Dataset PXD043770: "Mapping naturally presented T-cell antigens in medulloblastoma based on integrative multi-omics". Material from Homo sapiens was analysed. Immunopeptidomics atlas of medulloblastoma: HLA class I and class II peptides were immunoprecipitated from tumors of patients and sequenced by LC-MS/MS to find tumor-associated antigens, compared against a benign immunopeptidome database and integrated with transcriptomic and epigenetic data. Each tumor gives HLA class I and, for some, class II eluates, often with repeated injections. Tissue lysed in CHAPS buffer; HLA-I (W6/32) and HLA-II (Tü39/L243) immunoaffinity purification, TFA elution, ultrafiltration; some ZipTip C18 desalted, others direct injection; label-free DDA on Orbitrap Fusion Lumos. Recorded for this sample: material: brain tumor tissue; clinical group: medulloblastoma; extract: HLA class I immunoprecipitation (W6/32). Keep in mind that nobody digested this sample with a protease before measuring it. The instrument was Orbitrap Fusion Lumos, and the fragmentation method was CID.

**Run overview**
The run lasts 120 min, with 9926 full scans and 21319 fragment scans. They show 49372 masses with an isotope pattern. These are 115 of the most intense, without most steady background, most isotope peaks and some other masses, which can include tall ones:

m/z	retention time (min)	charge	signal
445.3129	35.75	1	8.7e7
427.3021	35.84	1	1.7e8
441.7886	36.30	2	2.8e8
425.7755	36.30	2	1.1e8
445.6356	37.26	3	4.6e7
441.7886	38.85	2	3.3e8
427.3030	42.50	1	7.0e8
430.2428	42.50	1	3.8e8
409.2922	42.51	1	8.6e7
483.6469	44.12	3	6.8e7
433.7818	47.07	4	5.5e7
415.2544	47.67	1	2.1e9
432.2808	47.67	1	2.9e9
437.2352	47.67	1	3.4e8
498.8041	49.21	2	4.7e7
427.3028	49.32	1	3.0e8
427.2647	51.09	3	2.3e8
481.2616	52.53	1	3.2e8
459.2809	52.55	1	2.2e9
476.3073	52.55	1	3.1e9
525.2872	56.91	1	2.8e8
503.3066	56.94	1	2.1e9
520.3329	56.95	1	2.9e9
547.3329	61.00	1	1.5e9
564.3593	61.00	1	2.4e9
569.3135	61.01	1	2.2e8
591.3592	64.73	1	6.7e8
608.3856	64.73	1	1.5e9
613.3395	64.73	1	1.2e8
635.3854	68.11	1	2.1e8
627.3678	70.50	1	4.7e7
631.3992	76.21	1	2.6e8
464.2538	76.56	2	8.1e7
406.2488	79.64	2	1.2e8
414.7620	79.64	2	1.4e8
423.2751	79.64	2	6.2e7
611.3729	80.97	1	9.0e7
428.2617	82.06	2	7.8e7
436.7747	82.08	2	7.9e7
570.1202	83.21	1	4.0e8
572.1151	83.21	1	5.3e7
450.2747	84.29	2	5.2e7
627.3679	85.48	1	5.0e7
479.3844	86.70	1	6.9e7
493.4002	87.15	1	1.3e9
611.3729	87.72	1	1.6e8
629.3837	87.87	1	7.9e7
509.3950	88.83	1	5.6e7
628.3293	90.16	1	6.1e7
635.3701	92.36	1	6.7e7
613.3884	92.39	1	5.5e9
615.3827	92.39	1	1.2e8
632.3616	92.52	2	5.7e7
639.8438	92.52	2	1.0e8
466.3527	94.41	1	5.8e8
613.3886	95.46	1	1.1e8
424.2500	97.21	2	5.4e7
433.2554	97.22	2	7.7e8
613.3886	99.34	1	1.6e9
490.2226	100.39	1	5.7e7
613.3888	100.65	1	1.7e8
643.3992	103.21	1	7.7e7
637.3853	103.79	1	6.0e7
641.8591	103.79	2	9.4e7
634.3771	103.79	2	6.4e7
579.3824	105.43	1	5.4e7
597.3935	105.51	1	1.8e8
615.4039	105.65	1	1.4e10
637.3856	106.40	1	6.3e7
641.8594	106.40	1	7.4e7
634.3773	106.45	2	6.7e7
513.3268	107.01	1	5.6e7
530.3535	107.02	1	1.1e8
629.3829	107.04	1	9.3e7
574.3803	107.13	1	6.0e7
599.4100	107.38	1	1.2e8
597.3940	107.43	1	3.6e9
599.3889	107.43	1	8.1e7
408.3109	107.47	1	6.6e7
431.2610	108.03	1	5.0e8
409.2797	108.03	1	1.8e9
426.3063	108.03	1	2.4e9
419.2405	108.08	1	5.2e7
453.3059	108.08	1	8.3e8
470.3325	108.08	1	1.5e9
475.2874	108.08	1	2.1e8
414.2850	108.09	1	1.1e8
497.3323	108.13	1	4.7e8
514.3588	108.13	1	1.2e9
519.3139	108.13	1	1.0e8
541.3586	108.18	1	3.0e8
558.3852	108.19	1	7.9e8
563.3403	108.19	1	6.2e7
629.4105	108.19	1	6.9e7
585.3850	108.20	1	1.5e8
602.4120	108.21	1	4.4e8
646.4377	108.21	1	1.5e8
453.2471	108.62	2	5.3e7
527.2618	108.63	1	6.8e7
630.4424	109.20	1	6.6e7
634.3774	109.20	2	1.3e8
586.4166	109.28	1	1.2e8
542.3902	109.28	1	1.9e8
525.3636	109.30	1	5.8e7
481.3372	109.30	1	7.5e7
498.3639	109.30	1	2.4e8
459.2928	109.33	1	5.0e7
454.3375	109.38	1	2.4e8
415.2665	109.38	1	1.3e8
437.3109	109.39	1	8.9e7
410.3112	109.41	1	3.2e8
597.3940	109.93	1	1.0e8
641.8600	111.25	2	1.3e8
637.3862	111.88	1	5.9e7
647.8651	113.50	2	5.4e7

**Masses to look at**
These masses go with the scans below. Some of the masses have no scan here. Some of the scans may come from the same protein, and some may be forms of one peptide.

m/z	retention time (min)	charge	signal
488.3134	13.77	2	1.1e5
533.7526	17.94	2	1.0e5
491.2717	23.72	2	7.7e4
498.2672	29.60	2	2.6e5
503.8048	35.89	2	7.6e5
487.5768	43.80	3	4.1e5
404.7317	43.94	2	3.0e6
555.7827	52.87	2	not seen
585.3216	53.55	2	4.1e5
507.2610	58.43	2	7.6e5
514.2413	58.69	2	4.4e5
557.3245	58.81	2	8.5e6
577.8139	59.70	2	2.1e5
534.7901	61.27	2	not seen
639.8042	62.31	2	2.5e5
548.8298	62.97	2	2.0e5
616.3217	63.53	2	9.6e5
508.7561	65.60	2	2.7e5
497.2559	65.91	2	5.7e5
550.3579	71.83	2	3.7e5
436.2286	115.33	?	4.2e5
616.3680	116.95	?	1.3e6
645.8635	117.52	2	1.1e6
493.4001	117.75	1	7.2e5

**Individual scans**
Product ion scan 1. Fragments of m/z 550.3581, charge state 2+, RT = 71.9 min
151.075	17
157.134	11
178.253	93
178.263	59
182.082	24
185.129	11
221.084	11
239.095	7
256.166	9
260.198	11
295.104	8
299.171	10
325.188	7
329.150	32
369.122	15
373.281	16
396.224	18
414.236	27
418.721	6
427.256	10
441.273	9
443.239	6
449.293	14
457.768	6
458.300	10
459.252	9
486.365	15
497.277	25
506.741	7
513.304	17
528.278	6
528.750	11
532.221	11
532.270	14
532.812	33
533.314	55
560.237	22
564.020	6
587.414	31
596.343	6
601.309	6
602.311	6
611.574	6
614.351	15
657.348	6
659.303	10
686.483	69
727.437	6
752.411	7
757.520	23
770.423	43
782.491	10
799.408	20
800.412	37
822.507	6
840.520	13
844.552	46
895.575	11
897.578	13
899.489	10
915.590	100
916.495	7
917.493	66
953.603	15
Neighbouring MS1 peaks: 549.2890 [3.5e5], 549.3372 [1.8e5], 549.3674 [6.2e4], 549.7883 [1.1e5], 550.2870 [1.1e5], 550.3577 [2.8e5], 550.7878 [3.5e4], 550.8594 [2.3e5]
Interpretation: LKEKDLLIK - low or LTQALSIIKI - very low
Interpreted peaks, assuming the first: y2 +IK = 260.20, y3 +L = 373.28, y4 +L = 486.37, b5 = 614.35, b6 +L = 727.44, b7 +L = 840.52, b8 +I = 953.60, b5-H2O = 596.34, b7-H2O = 822.51

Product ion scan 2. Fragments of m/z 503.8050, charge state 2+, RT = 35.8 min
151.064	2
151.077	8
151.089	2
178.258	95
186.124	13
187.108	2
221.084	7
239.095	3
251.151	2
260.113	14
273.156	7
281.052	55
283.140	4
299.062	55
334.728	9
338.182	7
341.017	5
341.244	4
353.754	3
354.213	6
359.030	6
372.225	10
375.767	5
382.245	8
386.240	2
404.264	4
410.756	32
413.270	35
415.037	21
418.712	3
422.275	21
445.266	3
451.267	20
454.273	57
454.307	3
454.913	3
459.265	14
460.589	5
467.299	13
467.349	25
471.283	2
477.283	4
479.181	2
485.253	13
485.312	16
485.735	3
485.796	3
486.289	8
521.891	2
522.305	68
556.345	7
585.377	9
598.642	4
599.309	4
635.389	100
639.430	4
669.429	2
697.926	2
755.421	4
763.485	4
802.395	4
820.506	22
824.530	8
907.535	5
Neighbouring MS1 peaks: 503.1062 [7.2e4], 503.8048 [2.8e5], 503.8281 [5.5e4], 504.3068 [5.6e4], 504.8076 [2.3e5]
Interpretation: VSGKLALRY - very high
Protein: 26S proteasome non-ATPase regulatory subunit 11 (PSMD11, O00231)
Interpreted peaks: y2 +RY = 338.18, y3 +L = 451.27, y4 +A = 522.31, y5 +L = 635.39, y6 +K = 763.49, y6^2 = 382.25, y7 +G = 820.51, y7^2 = 410.76, y8 +S = 907.54, y8^2 = 454.27, b2 +VS = 187.11, b4 +GK = 372.23, b5 +L = 485.31, b6 +A = 556.35, b7 +L = 669.43, b8^2 +R = 413.27, y8-H2O^2 = 445.27, b4-H2O = 354.21, b5-H2O = 467.30, b8-H2O^2 = 404.26, int(GK) = 186.12, int(SGK) = 273.16, int(SGKL) = 386.24

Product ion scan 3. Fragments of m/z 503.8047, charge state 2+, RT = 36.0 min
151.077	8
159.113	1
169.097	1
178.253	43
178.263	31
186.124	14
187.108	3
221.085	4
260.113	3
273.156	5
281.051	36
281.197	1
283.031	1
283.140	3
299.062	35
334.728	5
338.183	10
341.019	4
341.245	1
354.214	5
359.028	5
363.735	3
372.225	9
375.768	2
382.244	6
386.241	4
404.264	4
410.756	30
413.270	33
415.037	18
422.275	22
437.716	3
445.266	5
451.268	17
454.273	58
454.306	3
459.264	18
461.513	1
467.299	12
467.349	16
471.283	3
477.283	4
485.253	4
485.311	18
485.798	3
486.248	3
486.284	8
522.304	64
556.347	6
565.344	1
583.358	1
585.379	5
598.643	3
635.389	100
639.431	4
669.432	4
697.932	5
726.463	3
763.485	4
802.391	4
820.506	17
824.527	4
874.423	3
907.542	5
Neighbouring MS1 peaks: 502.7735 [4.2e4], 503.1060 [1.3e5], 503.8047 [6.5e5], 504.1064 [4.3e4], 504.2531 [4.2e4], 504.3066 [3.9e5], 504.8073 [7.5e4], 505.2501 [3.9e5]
The same precursor as scan 2 and at about the same time. The peaks in common include that scan's y4, y5, y6, y6^2, y7, y7^2, y8 and y8^2.
Interpretation: VSGKLALRY - very high
Protein: 26S proteasome non-ATPase regulatory subunit 11 (PSMD11, O00231)
Interpreted peaks: y2 +RY = 338.18, y3 +L = 451.27, y4 +A = 522.30, y5 +L = 635.39, y6 +K = 763.49, y6^2 = 382.24, y7 +G = 820.51, y7^2 = 410.76, y8 +S = 907.54, y8^2 = 454.27, b2 +VS = 187.11, b4 +GK = 372.23, b5 +L = 485.31, b6 +A = 556.35, b7 +L = 669.43, b8^2 +R = 413.27, y8-H2O^2 = 445.27, b2-H2O = 169.10, b4-H2O = 354.21, b5-H2O = 467.30, b8-H2O^2 = 404.26, a2 = 159.11, int(GK) = 186.12, int(SGK) = 273.16, int(SGKL) = 386.24

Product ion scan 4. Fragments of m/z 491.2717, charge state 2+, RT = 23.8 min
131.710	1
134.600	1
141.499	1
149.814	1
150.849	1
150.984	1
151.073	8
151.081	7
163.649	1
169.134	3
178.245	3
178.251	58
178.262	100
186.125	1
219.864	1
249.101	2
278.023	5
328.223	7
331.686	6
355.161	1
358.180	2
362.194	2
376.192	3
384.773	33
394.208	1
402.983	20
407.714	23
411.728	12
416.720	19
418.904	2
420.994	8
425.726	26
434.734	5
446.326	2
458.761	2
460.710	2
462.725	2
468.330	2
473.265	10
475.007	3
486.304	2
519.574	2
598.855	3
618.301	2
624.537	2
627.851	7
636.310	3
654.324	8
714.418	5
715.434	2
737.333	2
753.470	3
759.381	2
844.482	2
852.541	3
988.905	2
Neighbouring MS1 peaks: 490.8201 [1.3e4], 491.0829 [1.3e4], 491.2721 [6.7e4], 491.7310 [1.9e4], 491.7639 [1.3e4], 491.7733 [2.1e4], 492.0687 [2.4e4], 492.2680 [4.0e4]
Interpretation: HEKASTPVL - very high
Protein: Transducin-like enhancer protein 1 (TLE1, Q04724)
Interpreted peaks: y3 +PVL = 328.22, y7 = 715.43, y8 +E = 844.48, b6 = 654.32, b7^2 +P = 376.19, b8^2 +V = 425.73, b2-H2O = 249.10, b6-H2O = 636.31, b8-H2O^2 = 416.72

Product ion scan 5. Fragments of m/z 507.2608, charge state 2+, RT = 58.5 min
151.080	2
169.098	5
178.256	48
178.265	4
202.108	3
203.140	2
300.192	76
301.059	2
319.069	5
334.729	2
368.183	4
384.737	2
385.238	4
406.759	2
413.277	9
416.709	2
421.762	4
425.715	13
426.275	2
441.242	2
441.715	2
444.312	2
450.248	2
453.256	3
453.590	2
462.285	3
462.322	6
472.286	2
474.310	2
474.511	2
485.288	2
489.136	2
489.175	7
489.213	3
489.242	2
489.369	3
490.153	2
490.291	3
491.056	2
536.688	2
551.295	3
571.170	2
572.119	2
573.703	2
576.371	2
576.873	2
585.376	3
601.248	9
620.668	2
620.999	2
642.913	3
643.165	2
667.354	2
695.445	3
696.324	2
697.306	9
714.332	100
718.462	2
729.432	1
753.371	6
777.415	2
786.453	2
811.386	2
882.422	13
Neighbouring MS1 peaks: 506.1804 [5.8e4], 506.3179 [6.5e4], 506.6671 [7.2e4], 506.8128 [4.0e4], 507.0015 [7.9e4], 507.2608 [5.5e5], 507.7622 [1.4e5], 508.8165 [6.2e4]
Interpretation: VEEENIPAL - high or LDGADELPAL - very low
Protein: Kinase D-interacting substrate of 220 kDa (KIDINS220, Q9ULH0)
Interpreted peaks, assuming the first: y2 +AL = 203.14, y3 +P = 300.19, y4 +I = 413.28, b5 = 601.25, b6 +I = 714.33, b7 +P = 811.39, b8 +A = 882.42, b6-H2O = 696.32, b6-NH3 = 697.31, int(PA) = 169.10

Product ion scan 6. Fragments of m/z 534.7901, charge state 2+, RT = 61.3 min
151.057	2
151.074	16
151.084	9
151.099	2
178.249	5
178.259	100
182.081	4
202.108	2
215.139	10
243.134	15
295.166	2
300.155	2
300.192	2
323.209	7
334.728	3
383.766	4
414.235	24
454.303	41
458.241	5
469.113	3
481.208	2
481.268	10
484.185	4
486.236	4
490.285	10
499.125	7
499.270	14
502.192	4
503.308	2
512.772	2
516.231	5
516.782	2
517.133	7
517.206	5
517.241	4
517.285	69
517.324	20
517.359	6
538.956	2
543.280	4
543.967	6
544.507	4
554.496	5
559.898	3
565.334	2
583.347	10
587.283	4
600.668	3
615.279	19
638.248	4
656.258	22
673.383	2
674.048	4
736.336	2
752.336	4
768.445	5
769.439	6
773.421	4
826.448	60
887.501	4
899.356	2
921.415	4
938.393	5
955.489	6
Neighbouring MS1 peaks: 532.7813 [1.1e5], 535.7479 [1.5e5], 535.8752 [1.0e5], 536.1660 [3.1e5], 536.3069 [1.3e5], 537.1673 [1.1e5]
Interpretation: IEGWEPPKL - very high
Protein: Testis development-related protein (TDRP, Q86YL5)
Interpreted peaks: y4 = 454.30, y5 +E = 583.35, y7 +GW = 826.45, y8 +E = 955.49, b2 +IE = 243.13, b3 +G = 300.16, b4 +W = 486.24, b5 +E = 615.28, y5-H2O = 565.33, a2 = 215.14, a4 = 458.24, a5 = 587.28, int(PPK) = 323.21, int(EGWE) = 502.19

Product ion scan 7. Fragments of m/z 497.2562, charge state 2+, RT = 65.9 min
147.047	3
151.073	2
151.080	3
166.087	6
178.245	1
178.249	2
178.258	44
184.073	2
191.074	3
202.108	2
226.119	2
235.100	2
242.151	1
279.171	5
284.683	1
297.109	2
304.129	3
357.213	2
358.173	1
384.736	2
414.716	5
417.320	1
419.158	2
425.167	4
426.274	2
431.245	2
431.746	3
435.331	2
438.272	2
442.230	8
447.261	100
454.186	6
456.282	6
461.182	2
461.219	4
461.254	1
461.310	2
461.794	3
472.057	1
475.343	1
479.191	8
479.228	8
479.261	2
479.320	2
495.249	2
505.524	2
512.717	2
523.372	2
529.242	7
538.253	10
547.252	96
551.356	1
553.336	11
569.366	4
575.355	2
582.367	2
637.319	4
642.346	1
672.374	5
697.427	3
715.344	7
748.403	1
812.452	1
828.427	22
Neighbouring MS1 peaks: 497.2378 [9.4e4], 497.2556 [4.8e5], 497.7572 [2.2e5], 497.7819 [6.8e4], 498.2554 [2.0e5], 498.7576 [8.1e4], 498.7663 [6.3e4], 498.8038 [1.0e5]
Interpretation: YSAPQPALF - high
Protein: Supervillin (SVIL, O95425)
Interpreted peaks: y1 +F = 166.09, y2 +L = 279.17, y4 +PA = 447.26, y6 +PQ = 672.37, b5 = 547.25, b7 +PA = 715.34, b8 +L = 828.43, b3-H2O = 304.13, b5-H2O = 529.24, int(PQ) = 226.12

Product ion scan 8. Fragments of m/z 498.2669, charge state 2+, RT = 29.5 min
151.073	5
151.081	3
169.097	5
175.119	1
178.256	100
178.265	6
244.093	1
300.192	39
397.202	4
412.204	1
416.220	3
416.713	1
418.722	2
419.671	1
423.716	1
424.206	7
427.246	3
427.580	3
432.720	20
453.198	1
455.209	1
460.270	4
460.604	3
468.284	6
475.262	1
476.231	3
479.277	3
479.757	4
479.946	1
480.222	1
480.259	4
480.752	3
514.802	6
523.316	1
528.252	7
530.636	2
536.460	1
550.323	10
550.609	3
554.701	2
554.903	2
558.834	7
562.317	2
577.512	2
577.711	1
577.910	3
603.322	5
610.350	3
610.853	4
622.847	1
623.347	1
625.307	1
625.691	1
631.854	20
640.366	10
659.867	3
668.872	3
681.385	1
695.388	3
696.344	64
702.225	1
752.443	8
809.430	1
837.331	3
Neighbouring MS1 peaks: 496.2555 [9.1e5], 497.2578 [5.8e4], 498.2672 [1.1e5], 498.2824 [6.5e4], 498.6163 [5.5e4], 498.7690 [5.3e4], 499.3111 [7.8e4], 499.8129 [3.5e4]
Interpretation: NERQPAPAL - very high
Protein: Phosphatidylinositol 3-kinase regulatory subunit alpha (PIK3R1, P27986)
Interpreted peaks: y3 +PAL = 300.19, y5 +PA = 468.28, y7 +RQ = 752.44, b2 +NE = 244.09, b4 +RQ = 528.25, b5 +P = 625.31, b6 +A = 696.34, b7^2 +P = 397.20, b8^2 +A = 432.72, b8-H2O^2 = 423.72, b8-NH3^2 = 424.21

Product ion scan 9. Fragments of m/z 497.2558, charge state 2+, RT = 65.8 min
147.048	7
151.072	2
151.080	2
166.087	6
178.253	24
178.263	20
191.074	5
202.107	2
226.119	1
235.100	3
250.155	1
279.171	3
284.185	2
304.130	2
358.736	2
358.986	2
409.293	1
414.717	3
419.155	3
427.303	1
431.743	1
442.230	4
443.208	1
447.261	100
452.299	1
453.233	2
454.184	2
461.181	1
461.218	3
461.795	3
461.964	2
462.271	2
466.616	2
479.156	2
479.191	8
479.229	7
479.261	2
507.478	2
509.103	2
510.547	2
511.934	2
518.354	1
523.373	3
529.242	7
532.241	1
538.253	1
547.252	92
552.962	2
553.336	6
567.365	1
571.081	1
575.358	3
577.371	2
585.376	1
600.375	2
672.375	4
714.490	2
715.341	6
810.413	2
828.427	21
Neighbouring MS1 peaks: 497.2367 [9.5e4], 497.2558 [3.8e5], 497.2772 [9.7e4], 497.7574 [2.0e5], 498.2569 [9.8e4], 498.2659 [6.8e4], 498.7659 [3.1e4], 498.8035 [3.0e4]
Same precursor as scan 7 and at about the same time. Recurring here: that scan's b5, b7, b8, y1, y2, y4 and y6.
Interpretation: YSAPQPALF - very high
Protein: Supervillin (SVIL, O95425)
Interpreted peaks: y1 +F = 166.09, y2 +L = 279.17, y4 +PA = 447.26, y6 +PQ = 672.38, b5 = 547.25, b7 +PA = 715.34, b8 +L = 828.43, b3-H2O = 304.13, b5-H2O = 529.24, b8-H2O = 810.41, int(PQ) = 226.12

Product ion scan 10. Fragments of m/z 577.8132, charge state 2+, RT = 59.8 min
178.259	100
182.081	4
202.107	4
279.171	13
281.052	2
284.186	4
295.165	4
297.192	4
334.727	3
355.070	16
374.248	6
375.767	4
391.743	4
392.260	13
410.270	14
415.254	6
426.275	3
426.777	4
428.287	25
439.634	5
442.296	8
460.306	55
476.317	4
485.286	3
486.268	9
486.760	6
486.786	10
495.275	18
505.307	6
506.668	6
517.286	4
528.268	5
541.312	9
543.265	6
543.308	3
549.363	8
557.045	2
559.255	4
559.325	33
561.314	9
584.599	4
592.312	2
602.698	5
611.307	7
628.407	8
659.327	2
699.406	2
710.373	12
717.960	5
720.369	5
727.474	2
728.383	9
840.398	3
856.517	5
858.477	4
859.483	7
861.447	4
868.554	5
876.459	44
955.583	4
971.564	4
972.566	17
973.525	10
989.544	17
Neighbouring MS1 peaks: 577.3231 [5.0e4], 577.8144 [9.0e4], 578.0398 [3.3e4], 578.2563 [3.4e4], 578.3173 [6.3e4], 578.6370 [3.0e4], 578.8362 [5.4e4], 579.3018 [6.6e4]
Interpretation: KTNTFQGVIF - very high
Protein: Uncharacterized protein KIAA0930 (KIAA0930, Q6ICG6)
Interpreted peaks: y2 +IF = 279.17, b5 = 592.31, b6 +Q = 720.37, b8 +GV = 876.46, b9 +I = 989.54, b9^2 = 495.28, b9-H2O^2 = 486.27, b9-NH3^2 = 486.76

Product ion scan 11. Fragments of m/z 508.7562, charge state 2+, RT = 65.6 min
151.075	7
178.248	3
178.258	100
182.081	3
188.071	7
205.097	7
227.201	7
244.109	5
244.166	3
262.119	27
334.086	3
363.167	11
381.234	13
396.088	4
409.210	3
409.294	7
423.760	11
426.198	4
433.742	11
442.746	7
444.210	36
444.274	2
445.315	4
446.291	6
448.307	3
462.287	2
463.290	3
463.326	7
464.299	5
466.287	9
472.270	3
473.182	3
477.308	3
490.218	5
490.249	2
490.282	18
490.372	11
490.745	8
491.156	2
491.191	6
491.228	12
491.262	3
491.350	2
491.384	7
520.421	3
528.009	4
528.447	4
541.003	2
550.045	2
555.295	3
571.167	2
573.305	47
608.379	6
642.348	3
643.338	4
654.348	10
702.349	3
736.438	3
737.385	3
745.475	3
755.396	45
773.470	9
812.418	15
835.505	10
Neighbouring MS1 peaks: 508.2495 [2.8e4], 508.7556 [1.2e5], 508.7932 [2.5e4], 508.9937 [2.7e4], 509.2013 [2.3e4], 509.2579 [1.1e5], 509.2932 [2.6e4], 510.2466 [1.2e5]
Interpretation: QSVEPLTGW - very high
Protein: Thioredoxin-related transmembrane protein 4 (TMX4, Q9H1E5)
Interpreted peaks: y1 +W = 205.10, y2 +G = 262.12, y3 +T = 363.17, y5 +PL = 573.31, y6 +E = 702.35, b4 = 444.21, b6 +PL = 654.35, b7 +T = 755.40, b8 +G = 812.42, y2-H2O = 244.11, y5-H2O = 555.30, b4-H2O = 426.20, b7-H2O = 737.39

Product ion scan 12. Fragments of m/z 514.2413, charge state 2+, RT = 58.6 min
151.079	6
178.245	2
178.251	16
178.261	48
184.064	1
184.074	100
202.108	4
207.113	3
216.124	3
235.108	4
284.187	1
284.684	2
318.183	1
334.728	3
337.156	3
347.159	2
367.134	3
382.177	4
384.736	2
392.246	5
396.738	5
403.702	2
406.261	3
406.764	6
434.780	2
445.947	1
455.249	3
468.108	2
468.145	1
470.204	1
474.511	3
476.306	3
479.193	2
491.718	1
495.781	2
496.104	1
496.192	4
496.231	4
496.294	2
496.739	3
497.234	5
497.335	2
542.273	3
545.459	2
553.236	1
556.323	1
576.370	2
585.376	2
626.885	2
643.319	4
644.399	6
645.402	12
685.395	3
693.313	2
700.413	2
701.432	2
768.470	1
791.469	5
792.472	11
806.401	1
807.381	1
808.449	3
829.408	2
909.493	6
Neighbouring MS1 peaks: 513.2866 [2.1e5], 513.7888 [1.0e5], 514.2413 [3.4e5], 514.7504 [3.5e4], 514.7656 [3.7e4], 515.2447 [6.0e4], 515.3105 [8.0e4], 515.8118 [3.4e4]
Interpretation: not identified

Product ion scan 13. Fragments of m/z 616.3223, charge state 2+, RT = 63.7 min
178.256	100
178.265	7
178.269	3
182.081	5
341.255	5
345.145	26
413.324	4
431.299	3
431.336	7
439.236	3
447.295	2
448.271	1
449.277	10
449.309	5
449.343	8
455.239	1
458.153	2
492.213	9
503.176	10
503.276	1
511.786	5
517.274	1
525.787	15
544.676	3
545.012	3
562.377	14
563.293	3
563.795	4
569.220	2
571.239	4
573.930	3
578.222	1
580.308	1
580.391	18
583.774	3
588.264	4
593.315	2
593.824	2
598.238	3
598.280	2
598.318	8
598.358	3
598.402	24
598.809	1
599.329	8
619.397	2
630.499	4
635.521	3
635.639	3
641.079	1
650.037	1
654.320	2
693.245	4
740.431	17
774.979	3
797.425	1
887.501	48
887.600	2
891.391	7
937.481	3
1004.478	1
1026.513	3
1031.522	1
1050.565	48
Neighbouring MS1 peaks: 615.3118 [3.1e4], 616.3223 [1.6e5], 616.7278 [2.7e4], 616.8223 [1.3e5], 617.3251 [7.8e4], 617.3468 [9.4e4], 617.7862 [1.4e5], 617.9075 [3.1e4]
Interpretation: KVINDGLFYY - very high
Protein: La-related protein 1 (LARP1, Q6PKG0)
Interpreted peaks: y1 +Y = 182.08, y2 +Y = 345.15, y3 +F = 492.21, y7 = 891.39, y8 +I = 1004.48, b3 +KVI = 341.26, b7 = 740.43, b8 +F = 887.50, b9 +Y = 1050.57, b9^2 = 525.79, b9-NH3^2 = 517.27

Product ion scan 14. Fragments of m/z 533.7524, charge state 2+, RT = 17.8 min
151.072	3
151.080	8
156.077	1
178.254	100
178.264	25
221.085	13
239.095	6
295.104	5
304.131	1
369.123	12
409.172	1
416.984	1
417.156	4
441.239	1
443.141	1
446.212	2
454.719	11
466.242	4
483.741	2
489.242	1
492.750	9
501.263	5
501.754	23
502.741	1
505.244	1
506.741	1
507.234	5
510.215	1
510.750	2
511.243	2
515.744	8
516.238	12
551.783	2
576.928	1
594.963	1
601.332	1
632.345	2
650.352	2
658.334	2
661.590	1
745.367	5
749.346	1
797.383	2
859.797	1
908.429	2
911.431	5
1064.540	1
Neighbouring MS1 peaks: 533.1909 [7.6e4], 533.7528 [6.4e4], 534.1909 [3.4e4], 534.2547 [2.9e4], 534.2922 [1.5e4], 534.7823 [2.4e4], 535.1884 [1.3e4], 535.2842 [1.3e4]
Interpretation: GTYSKIM(ox)NH - high
Protein: Rho-associated protein kinase 1 (ROCK1, Q13464)
Interpreted peaks: y1 +H = 156.08, y3 +M(ox)N = 417.16, y5 +KI = 658.33, y6 +S = 745.37, y7 +Y = 908.43, y7^2 = 454.72, y8^2 +T = 505.24, b4 = 409.17, b6 +KI = 650.35, b7 +M(ox) = 797.38, b8 +N = 911.43, y4-CH4SO = 466.24, b3-H2O = 304.13, b6-H2O = 632.35, prec-CH4SO^2 = 501.75

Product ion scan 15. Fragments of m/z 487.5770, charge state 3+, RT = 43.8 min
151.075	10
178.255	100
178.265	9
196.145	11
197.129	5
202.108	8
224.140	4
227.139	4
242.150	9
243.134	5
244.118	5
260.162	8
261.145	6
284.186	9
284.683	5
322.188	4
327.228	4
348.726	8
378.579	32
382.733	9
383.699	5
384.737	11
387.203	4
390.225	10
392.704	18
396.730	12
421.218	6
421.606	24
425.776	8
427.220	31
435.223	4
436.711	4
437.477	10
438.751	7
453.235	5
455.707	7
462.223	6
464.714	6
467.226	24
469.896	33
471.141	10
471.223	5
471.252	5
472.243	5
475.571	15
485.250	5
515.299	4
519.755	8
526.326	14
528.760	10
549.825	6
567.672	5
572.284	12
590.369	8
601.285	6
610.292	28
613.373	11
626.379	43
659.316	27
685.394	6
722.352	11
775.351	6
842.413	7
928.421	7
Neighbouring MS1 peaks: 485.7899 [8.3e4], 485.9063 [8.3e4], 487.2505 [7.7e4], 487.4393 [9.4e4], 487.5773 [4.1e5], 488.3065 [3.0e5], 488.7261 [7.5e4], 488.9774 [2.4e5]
Interpretation: QIYKGPDSSFRY - very high
Protein: Fibronectin type-III domain-containing protein 3A (FNDC3A, Q9Y2H6)
Interpreted peaks: y3 +FRY = 485.25, y4 +S = 572.28, y5 +S = 659.32, y8 +GPD = 928.42, y8^2 = 464.71, y9^2 +K = 528.76, y10^2 +Y = 610.29, b2 +QI = 242.15, y8-H2O^2 = 455.71, y9-H2O^2 = 519.76, y10-H2O^2 = 601.29, b2-H2O = 224.14, b3-H2O = 387.20, b4-H2O = 515.30, b7-H2O^2 = 392.70, b8-NH3^2 = 436.71

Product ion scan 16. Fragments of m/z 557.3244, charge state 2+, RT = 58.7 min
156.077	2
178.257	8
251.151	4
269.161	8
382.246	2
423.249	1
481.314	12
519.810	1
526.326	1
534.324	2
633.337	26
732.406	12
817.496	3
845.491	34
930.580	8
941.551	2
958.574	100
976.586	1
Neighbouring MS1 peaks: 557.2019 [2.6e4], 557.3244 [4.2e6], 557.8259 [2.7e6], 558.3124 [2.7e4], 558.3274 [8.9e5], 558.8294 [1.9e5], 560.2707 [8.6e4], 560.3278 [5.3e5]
Interpretation: RLFTDVLLH - very high
Protein: Ectoderm-neural cortex protein 1 (ENC1, O14682)
Interpreted peaks: y1 +H = 156.08, y2 +L = 269.16, y3 +L = 382.25, y4 +V = 481.31, b5 = 633.34, b6 +V = 732.41, b7 +L = 845.49, b7^2 = 423.25, b8 +L = 958.57, y2-H2O = 251.15, b8-NH3 = 941.55, a7 = 817.50, a8 = 930.58

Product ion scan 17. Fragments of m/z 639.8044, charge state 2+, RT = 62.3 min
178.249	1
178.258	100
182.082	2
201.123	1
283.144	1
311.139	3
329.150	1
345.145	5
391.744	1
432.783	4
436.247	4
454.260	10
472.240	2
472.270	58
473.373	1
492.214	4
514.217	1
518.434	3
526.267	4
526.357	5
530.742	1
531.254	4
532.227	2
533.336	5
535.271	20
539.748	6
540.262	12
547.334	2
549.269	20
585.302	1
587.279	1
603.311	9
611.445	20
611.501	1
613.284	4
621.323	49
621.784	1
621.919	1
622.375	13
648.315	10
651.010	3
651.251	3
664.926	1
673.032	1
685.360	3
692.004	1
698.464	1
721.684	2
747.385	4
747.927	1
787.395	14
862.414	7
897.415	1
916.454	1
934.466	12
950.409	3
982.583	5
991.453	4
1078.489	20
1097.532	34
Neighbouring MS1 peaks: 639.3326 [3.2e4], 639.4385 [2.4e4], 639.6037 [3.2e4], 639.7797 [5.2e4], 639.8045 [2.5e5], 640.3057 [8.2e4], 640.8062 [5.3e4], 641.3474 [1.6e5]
Interpretation: SLSEDVRFYY - very high
Protein: Transmembrane protein 131 (TMEM131, Q92545)
Interpreted peaks: y1 +Y = 182.08, y2 +Y = 345.15, y3 +F = 492.21, y4 +R = 648.32, y5 +V = 747.39, y6 +D = 862.41, y7 +E = 991.45, y8 +S = 1078.49, y8^2 = 539.75, b2 +SL = 201.12, b5 +SED = 532.23, b7 +VR = 787.40, b8 +F = 934.47, b9 +Y = 1097.53, b9^2 = 549.27, y8-H2O^2 = 530.74, y9-H2O^2 = 587.28, b5-H2O = 514.22, b6-H2O = 613.28, b8-H2O = 916.45, b9-H2O^2 = 540.26

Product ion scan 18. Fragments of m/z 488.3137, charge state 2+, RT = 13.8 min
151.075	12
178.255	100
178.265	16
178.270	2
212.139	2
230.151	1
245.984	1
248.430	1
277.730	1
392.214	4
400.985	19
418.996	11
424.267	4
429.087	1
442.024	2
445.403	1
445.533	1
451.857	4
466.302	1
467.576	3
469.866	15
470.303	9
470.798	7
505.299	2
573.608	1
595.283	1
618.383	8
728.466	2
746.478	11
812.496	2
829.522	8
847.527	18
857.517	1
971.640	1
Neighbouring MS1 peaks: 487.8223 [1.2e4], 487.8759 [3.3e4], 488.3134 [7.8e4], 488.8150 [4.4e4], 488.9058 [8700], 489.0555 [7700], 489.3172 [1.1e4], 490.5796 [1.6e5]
Interpretation: KTKLLGSTK - very high
Protein: Caskin-2 (CASKIN2, Q8WXE0)
Interpreted peaks: y4 = 392.21, y5 +L = 505.30, y6 +L = 618.38, y7 +K = 746.48, y8 +T = 847.53, y8^2 = 424.27, b2 +KT = 230.15, b7 = 728.47, b8 +T = 829.52, b2-H2O = 212.14, b8-NH3 = 812.50

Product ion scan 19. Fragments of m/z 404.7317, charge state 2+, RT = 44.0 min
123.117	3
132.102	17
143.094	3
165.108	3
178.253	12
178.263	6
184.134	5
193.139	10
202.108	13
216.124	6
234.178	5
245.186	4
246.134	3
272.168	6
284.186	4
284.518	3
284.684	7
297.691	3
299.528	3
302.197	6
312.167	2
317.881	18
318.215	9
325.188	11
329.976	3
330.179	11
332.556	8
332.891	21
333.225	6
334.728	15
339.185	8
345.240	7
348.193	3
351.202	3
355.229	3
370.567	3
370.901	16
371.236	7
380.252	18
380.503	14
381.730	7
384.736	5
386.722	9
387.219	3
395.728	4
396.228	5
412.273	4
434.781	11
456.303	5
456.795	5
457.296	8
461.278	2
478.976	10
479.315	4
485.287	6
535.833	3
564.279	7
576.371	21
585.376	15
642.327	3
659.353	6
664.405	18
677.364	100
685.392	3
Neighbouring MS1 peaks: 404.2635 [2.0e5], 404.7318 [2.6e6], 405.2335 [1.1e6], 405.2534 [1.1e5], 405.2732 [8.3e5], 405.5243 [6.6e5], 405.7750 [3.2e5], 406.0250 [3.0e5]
Interpretation: GSGKSFLL - high
Protein: Kinase D-interacting substrate of 220 kDa (KIDINS220, Q9ULH0)
Interpreted peaks: y1 +L = 132.10, y2 +L = 245.19, y6 = 664.41, b4 = 330.18, b6 +SF = 564.28, b7 +L = 677.36, b7^2 = 339.19, y4-H2O = 461.28, b4-H2O = 312.17, b7-H2O = 659.35, prec-H2O^2 = 395.73, int(SFL) = 348.19

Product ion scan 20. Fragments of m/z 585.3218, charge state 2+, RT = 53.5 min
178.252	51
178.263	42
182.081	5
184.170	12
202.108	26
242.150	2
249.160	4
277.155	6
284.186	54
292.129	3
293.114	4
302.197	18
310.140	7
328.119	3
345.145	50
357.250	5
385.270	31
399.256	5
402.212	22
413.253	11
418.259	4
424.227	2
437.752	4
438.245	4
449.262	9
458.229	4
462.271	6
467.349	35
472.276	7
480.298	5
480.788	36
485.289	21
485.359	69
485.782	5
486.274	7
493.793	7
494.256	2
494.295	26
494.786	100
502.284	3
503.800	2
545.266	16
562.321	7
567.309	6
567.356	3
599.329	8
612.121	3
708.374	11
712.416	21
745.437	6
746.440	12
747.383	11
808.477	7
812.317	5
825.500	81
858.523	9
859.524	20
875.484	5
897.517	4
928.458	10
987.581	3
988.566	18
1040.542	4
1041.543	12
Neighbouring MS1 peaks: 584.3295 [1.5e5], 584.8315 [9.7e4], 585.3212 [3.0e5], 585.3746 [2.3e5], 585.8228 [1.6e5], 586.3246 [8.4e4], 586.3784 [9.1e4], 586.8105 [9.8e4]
Interpretation: KIGYHLLYY - very high
Protein: Integrator complex subunit 3 (INTS3, Q68E01)
Interpreted peaks: y1 +Y = 182.08, y2 +Y = 345.15, y3 +L = 458.23, y5 +HL = 708.37, y7 +GY = 928.46, y8 +I = 1041.54, b4 = 462.27, b5 +H = 599.33, b6 +L = 712.42, b7 +L = 825.50, b7^2 = 413.25, b8 +Y = 988.57, b8^2 = 494.79, b7-NH3 = 808.48, b8-H2O^2 = 485.78, b8-NH3^2 = 486.27

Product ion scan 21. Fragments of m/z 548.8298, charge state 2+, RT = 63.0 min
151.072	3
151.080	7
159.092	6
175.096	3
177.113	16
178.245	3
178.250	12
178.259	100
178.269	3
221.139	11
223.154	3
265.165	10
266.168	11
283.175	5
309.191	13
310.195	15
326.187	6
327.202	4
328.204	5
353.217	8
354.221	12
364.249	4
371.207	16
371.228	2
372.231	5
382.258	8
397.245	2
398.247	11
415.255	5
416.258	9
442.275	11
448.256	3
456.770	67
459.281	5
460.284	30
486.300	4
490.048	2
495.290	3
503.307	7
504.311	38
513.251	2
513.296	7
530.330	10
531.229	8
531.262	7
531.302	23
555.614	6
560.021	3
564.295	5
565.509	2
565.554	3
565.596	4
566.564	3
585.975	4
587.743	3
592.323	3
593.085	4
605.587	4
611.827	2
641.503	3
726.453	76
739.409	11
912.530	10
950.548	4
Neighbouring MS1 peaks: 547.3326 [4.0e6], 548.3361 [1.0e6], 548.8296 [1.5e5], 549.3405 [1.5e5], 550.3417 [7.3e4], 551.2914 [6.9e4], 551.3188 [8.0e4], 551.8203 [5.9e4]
Interpretation: ALWPQIIQK - high
Protein: N-acetylneuraminate (7)9-O-acetyltransferase (CASD1, Q96PB1)
Interpreted peaks: y6 = 726.45, y7 +W = 912.53, y7^2 = 456.77, b3 +ALW = 371.21, b8 = 950.55, y3-NH3 = 371.23, y7-NH3^2 = 448.26, imm W = 159.09

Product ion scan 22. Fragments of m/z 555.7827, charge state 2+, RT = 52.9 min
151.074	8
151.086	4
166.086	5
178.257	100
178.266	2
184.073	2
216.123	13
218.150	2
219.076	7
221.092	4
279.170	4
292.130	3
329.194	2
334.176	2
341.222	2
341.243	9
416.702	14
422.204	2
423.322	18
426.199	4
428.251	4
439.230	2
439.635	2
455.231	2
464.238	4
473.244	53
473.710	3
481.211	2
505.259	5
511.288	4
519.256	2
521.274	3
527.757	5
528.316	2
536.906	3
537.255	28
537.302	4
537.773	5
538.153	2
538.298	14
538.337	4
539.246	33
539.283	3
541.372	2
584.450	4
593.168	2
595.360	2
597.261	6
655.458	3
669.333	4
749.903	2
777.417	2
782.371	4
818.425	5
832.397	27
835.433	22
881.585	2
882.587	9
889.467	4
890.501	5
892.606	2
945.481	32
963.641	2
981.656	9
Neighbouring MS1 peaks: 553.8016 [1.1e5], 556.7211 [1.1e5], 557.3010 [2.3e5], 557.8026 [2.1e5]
Interpretation: RATPENYLF - high
Protein: HLA class II histocompatibility antigen, DP beta 1 chain (HLA-DPB1, P04440)
Interpreted peaks: y1 +F = 166.09, y2 +L = 279.17, y6 = 782.37, b3 +RAT = 329.19, b6 +PEN = 669.33, b7 +Y = 832.40, b7^2 = 416.70, b8 +L = 945.48, b8^2 = 473.24, y4-NH3 = 539.25, b8-H2O^2 = 464.24

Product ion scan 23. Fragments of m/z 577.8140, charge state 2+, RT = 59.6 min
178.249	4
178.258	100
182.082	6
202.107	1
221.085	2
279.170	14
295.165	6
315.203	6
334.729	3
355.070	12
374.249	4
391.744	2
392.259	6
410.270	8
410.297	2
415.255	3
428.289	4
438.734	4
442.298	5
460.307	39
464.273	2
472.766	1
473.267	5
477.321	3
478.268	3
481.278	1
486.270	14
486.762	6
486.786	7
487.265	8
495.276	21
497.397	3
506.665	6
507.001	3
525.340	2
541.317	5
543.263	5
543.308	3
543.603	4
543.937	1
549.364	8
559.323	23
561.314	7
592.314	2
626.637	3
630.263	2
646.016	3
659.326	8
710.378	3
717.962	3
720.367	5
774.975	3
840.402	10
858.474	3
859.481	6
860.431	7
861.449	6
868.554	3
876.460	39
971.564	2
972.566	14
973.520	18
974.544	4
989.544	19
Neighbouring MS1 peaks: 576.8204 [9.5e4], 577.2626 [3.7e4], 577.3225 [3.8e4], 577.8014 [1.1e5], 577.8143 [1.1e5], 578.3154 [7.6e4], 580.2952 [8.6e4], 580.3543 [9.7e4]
Same precursor as scan 10 and at about the same time. Recurring here: that scan's b5, b6, b8, b9, b9^2 and y2.
Interpretation: KTNTFQGVIF - very high
Protein: Uncharacterized protein KIAA0930 (KIAA0930, Q6ICG6)
Interpreted peaks: y2 +IF = 279.17, b5 = 592.31, b6 +Q = 720.37, b8 +GV = 876.46, b8^2 = 438.73, b9 +I = 989.54, b9^2 = 495.28, b9-H2O^2 = 486.27, b9-NH3^2 = 486.76

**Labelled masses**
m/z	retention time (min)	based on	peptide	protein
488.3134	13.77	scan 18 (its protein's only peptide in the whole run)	KTKLLGSTK	CASKIN2 (rests on one peptide)
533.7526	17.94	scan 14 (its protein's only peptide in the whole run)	GTYSKIM(ox)NH	ROCK1 (rests on one peptide)
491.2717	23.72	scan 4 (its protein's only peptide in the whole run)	HEKASTPVL	TLE1 (rests on one peptide)
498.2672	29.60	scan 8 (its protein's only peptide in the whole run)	NERQPAPAL	PIK3R1 (rests on one peptide)
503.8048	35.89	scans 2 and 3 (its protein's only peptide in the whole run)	VSGKLALRY	PSMD11 (rests on one peptide)
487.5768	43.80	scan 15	QIYKGPDSSFRY	FNDC3A
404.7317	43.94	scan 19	GSGKSFLL	KIDINS220
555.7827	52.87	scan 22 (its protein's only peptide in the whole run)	RATPENYLF	HLA-DPB1 (rests on one peptide)
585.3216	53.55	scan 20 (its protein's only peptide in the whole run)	KIGYHLLYY	INTS3 (rests on one peptide)
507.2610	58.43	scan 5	VEEENIPAL	KIDINS220
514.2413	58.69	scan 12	no label	-
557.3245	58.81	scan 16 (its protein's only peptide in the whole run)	RLFTDVLLH	ENC1 (rests on one peptide)
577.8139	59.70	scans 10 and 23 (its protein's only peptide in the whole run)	KTNTFQGVIF	KIAA0930 (rests on one peptide)
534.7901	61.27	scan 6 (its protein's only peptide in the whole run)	IEGWEPPKL	TDRP (rests on one peptide)
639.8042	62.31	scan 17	SLSEDVRFYY	TMEM131
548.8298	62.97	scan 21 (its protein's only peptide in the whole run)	ALWPQIIQK	CASD1 (rests on one peptide)
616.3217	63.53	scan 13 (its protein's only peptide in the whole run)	KVINDGLFYY	LARP1 (rests on one peptide)
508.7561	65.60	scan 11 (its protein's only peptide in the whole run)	QSVEPLTGW	TMX4 (rests on one peptide)
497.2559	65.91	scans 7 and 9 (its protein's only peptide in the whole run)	YSAPQPALF	SVIL (rests on one peptide)
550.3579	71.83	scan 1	LKEKDLLIK (only a guess)	-
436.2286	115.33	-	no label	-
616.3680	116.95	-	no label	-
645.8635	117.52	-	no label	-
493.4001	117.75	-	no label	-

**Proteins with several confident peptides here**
- Scans 5 and 19: 2 peptides of Kinase D-interacting substrate of 220 kDa (KIDINS220, Q9ULH0). These scans cover residues 13-21 and 469-476 of its 1771 residues.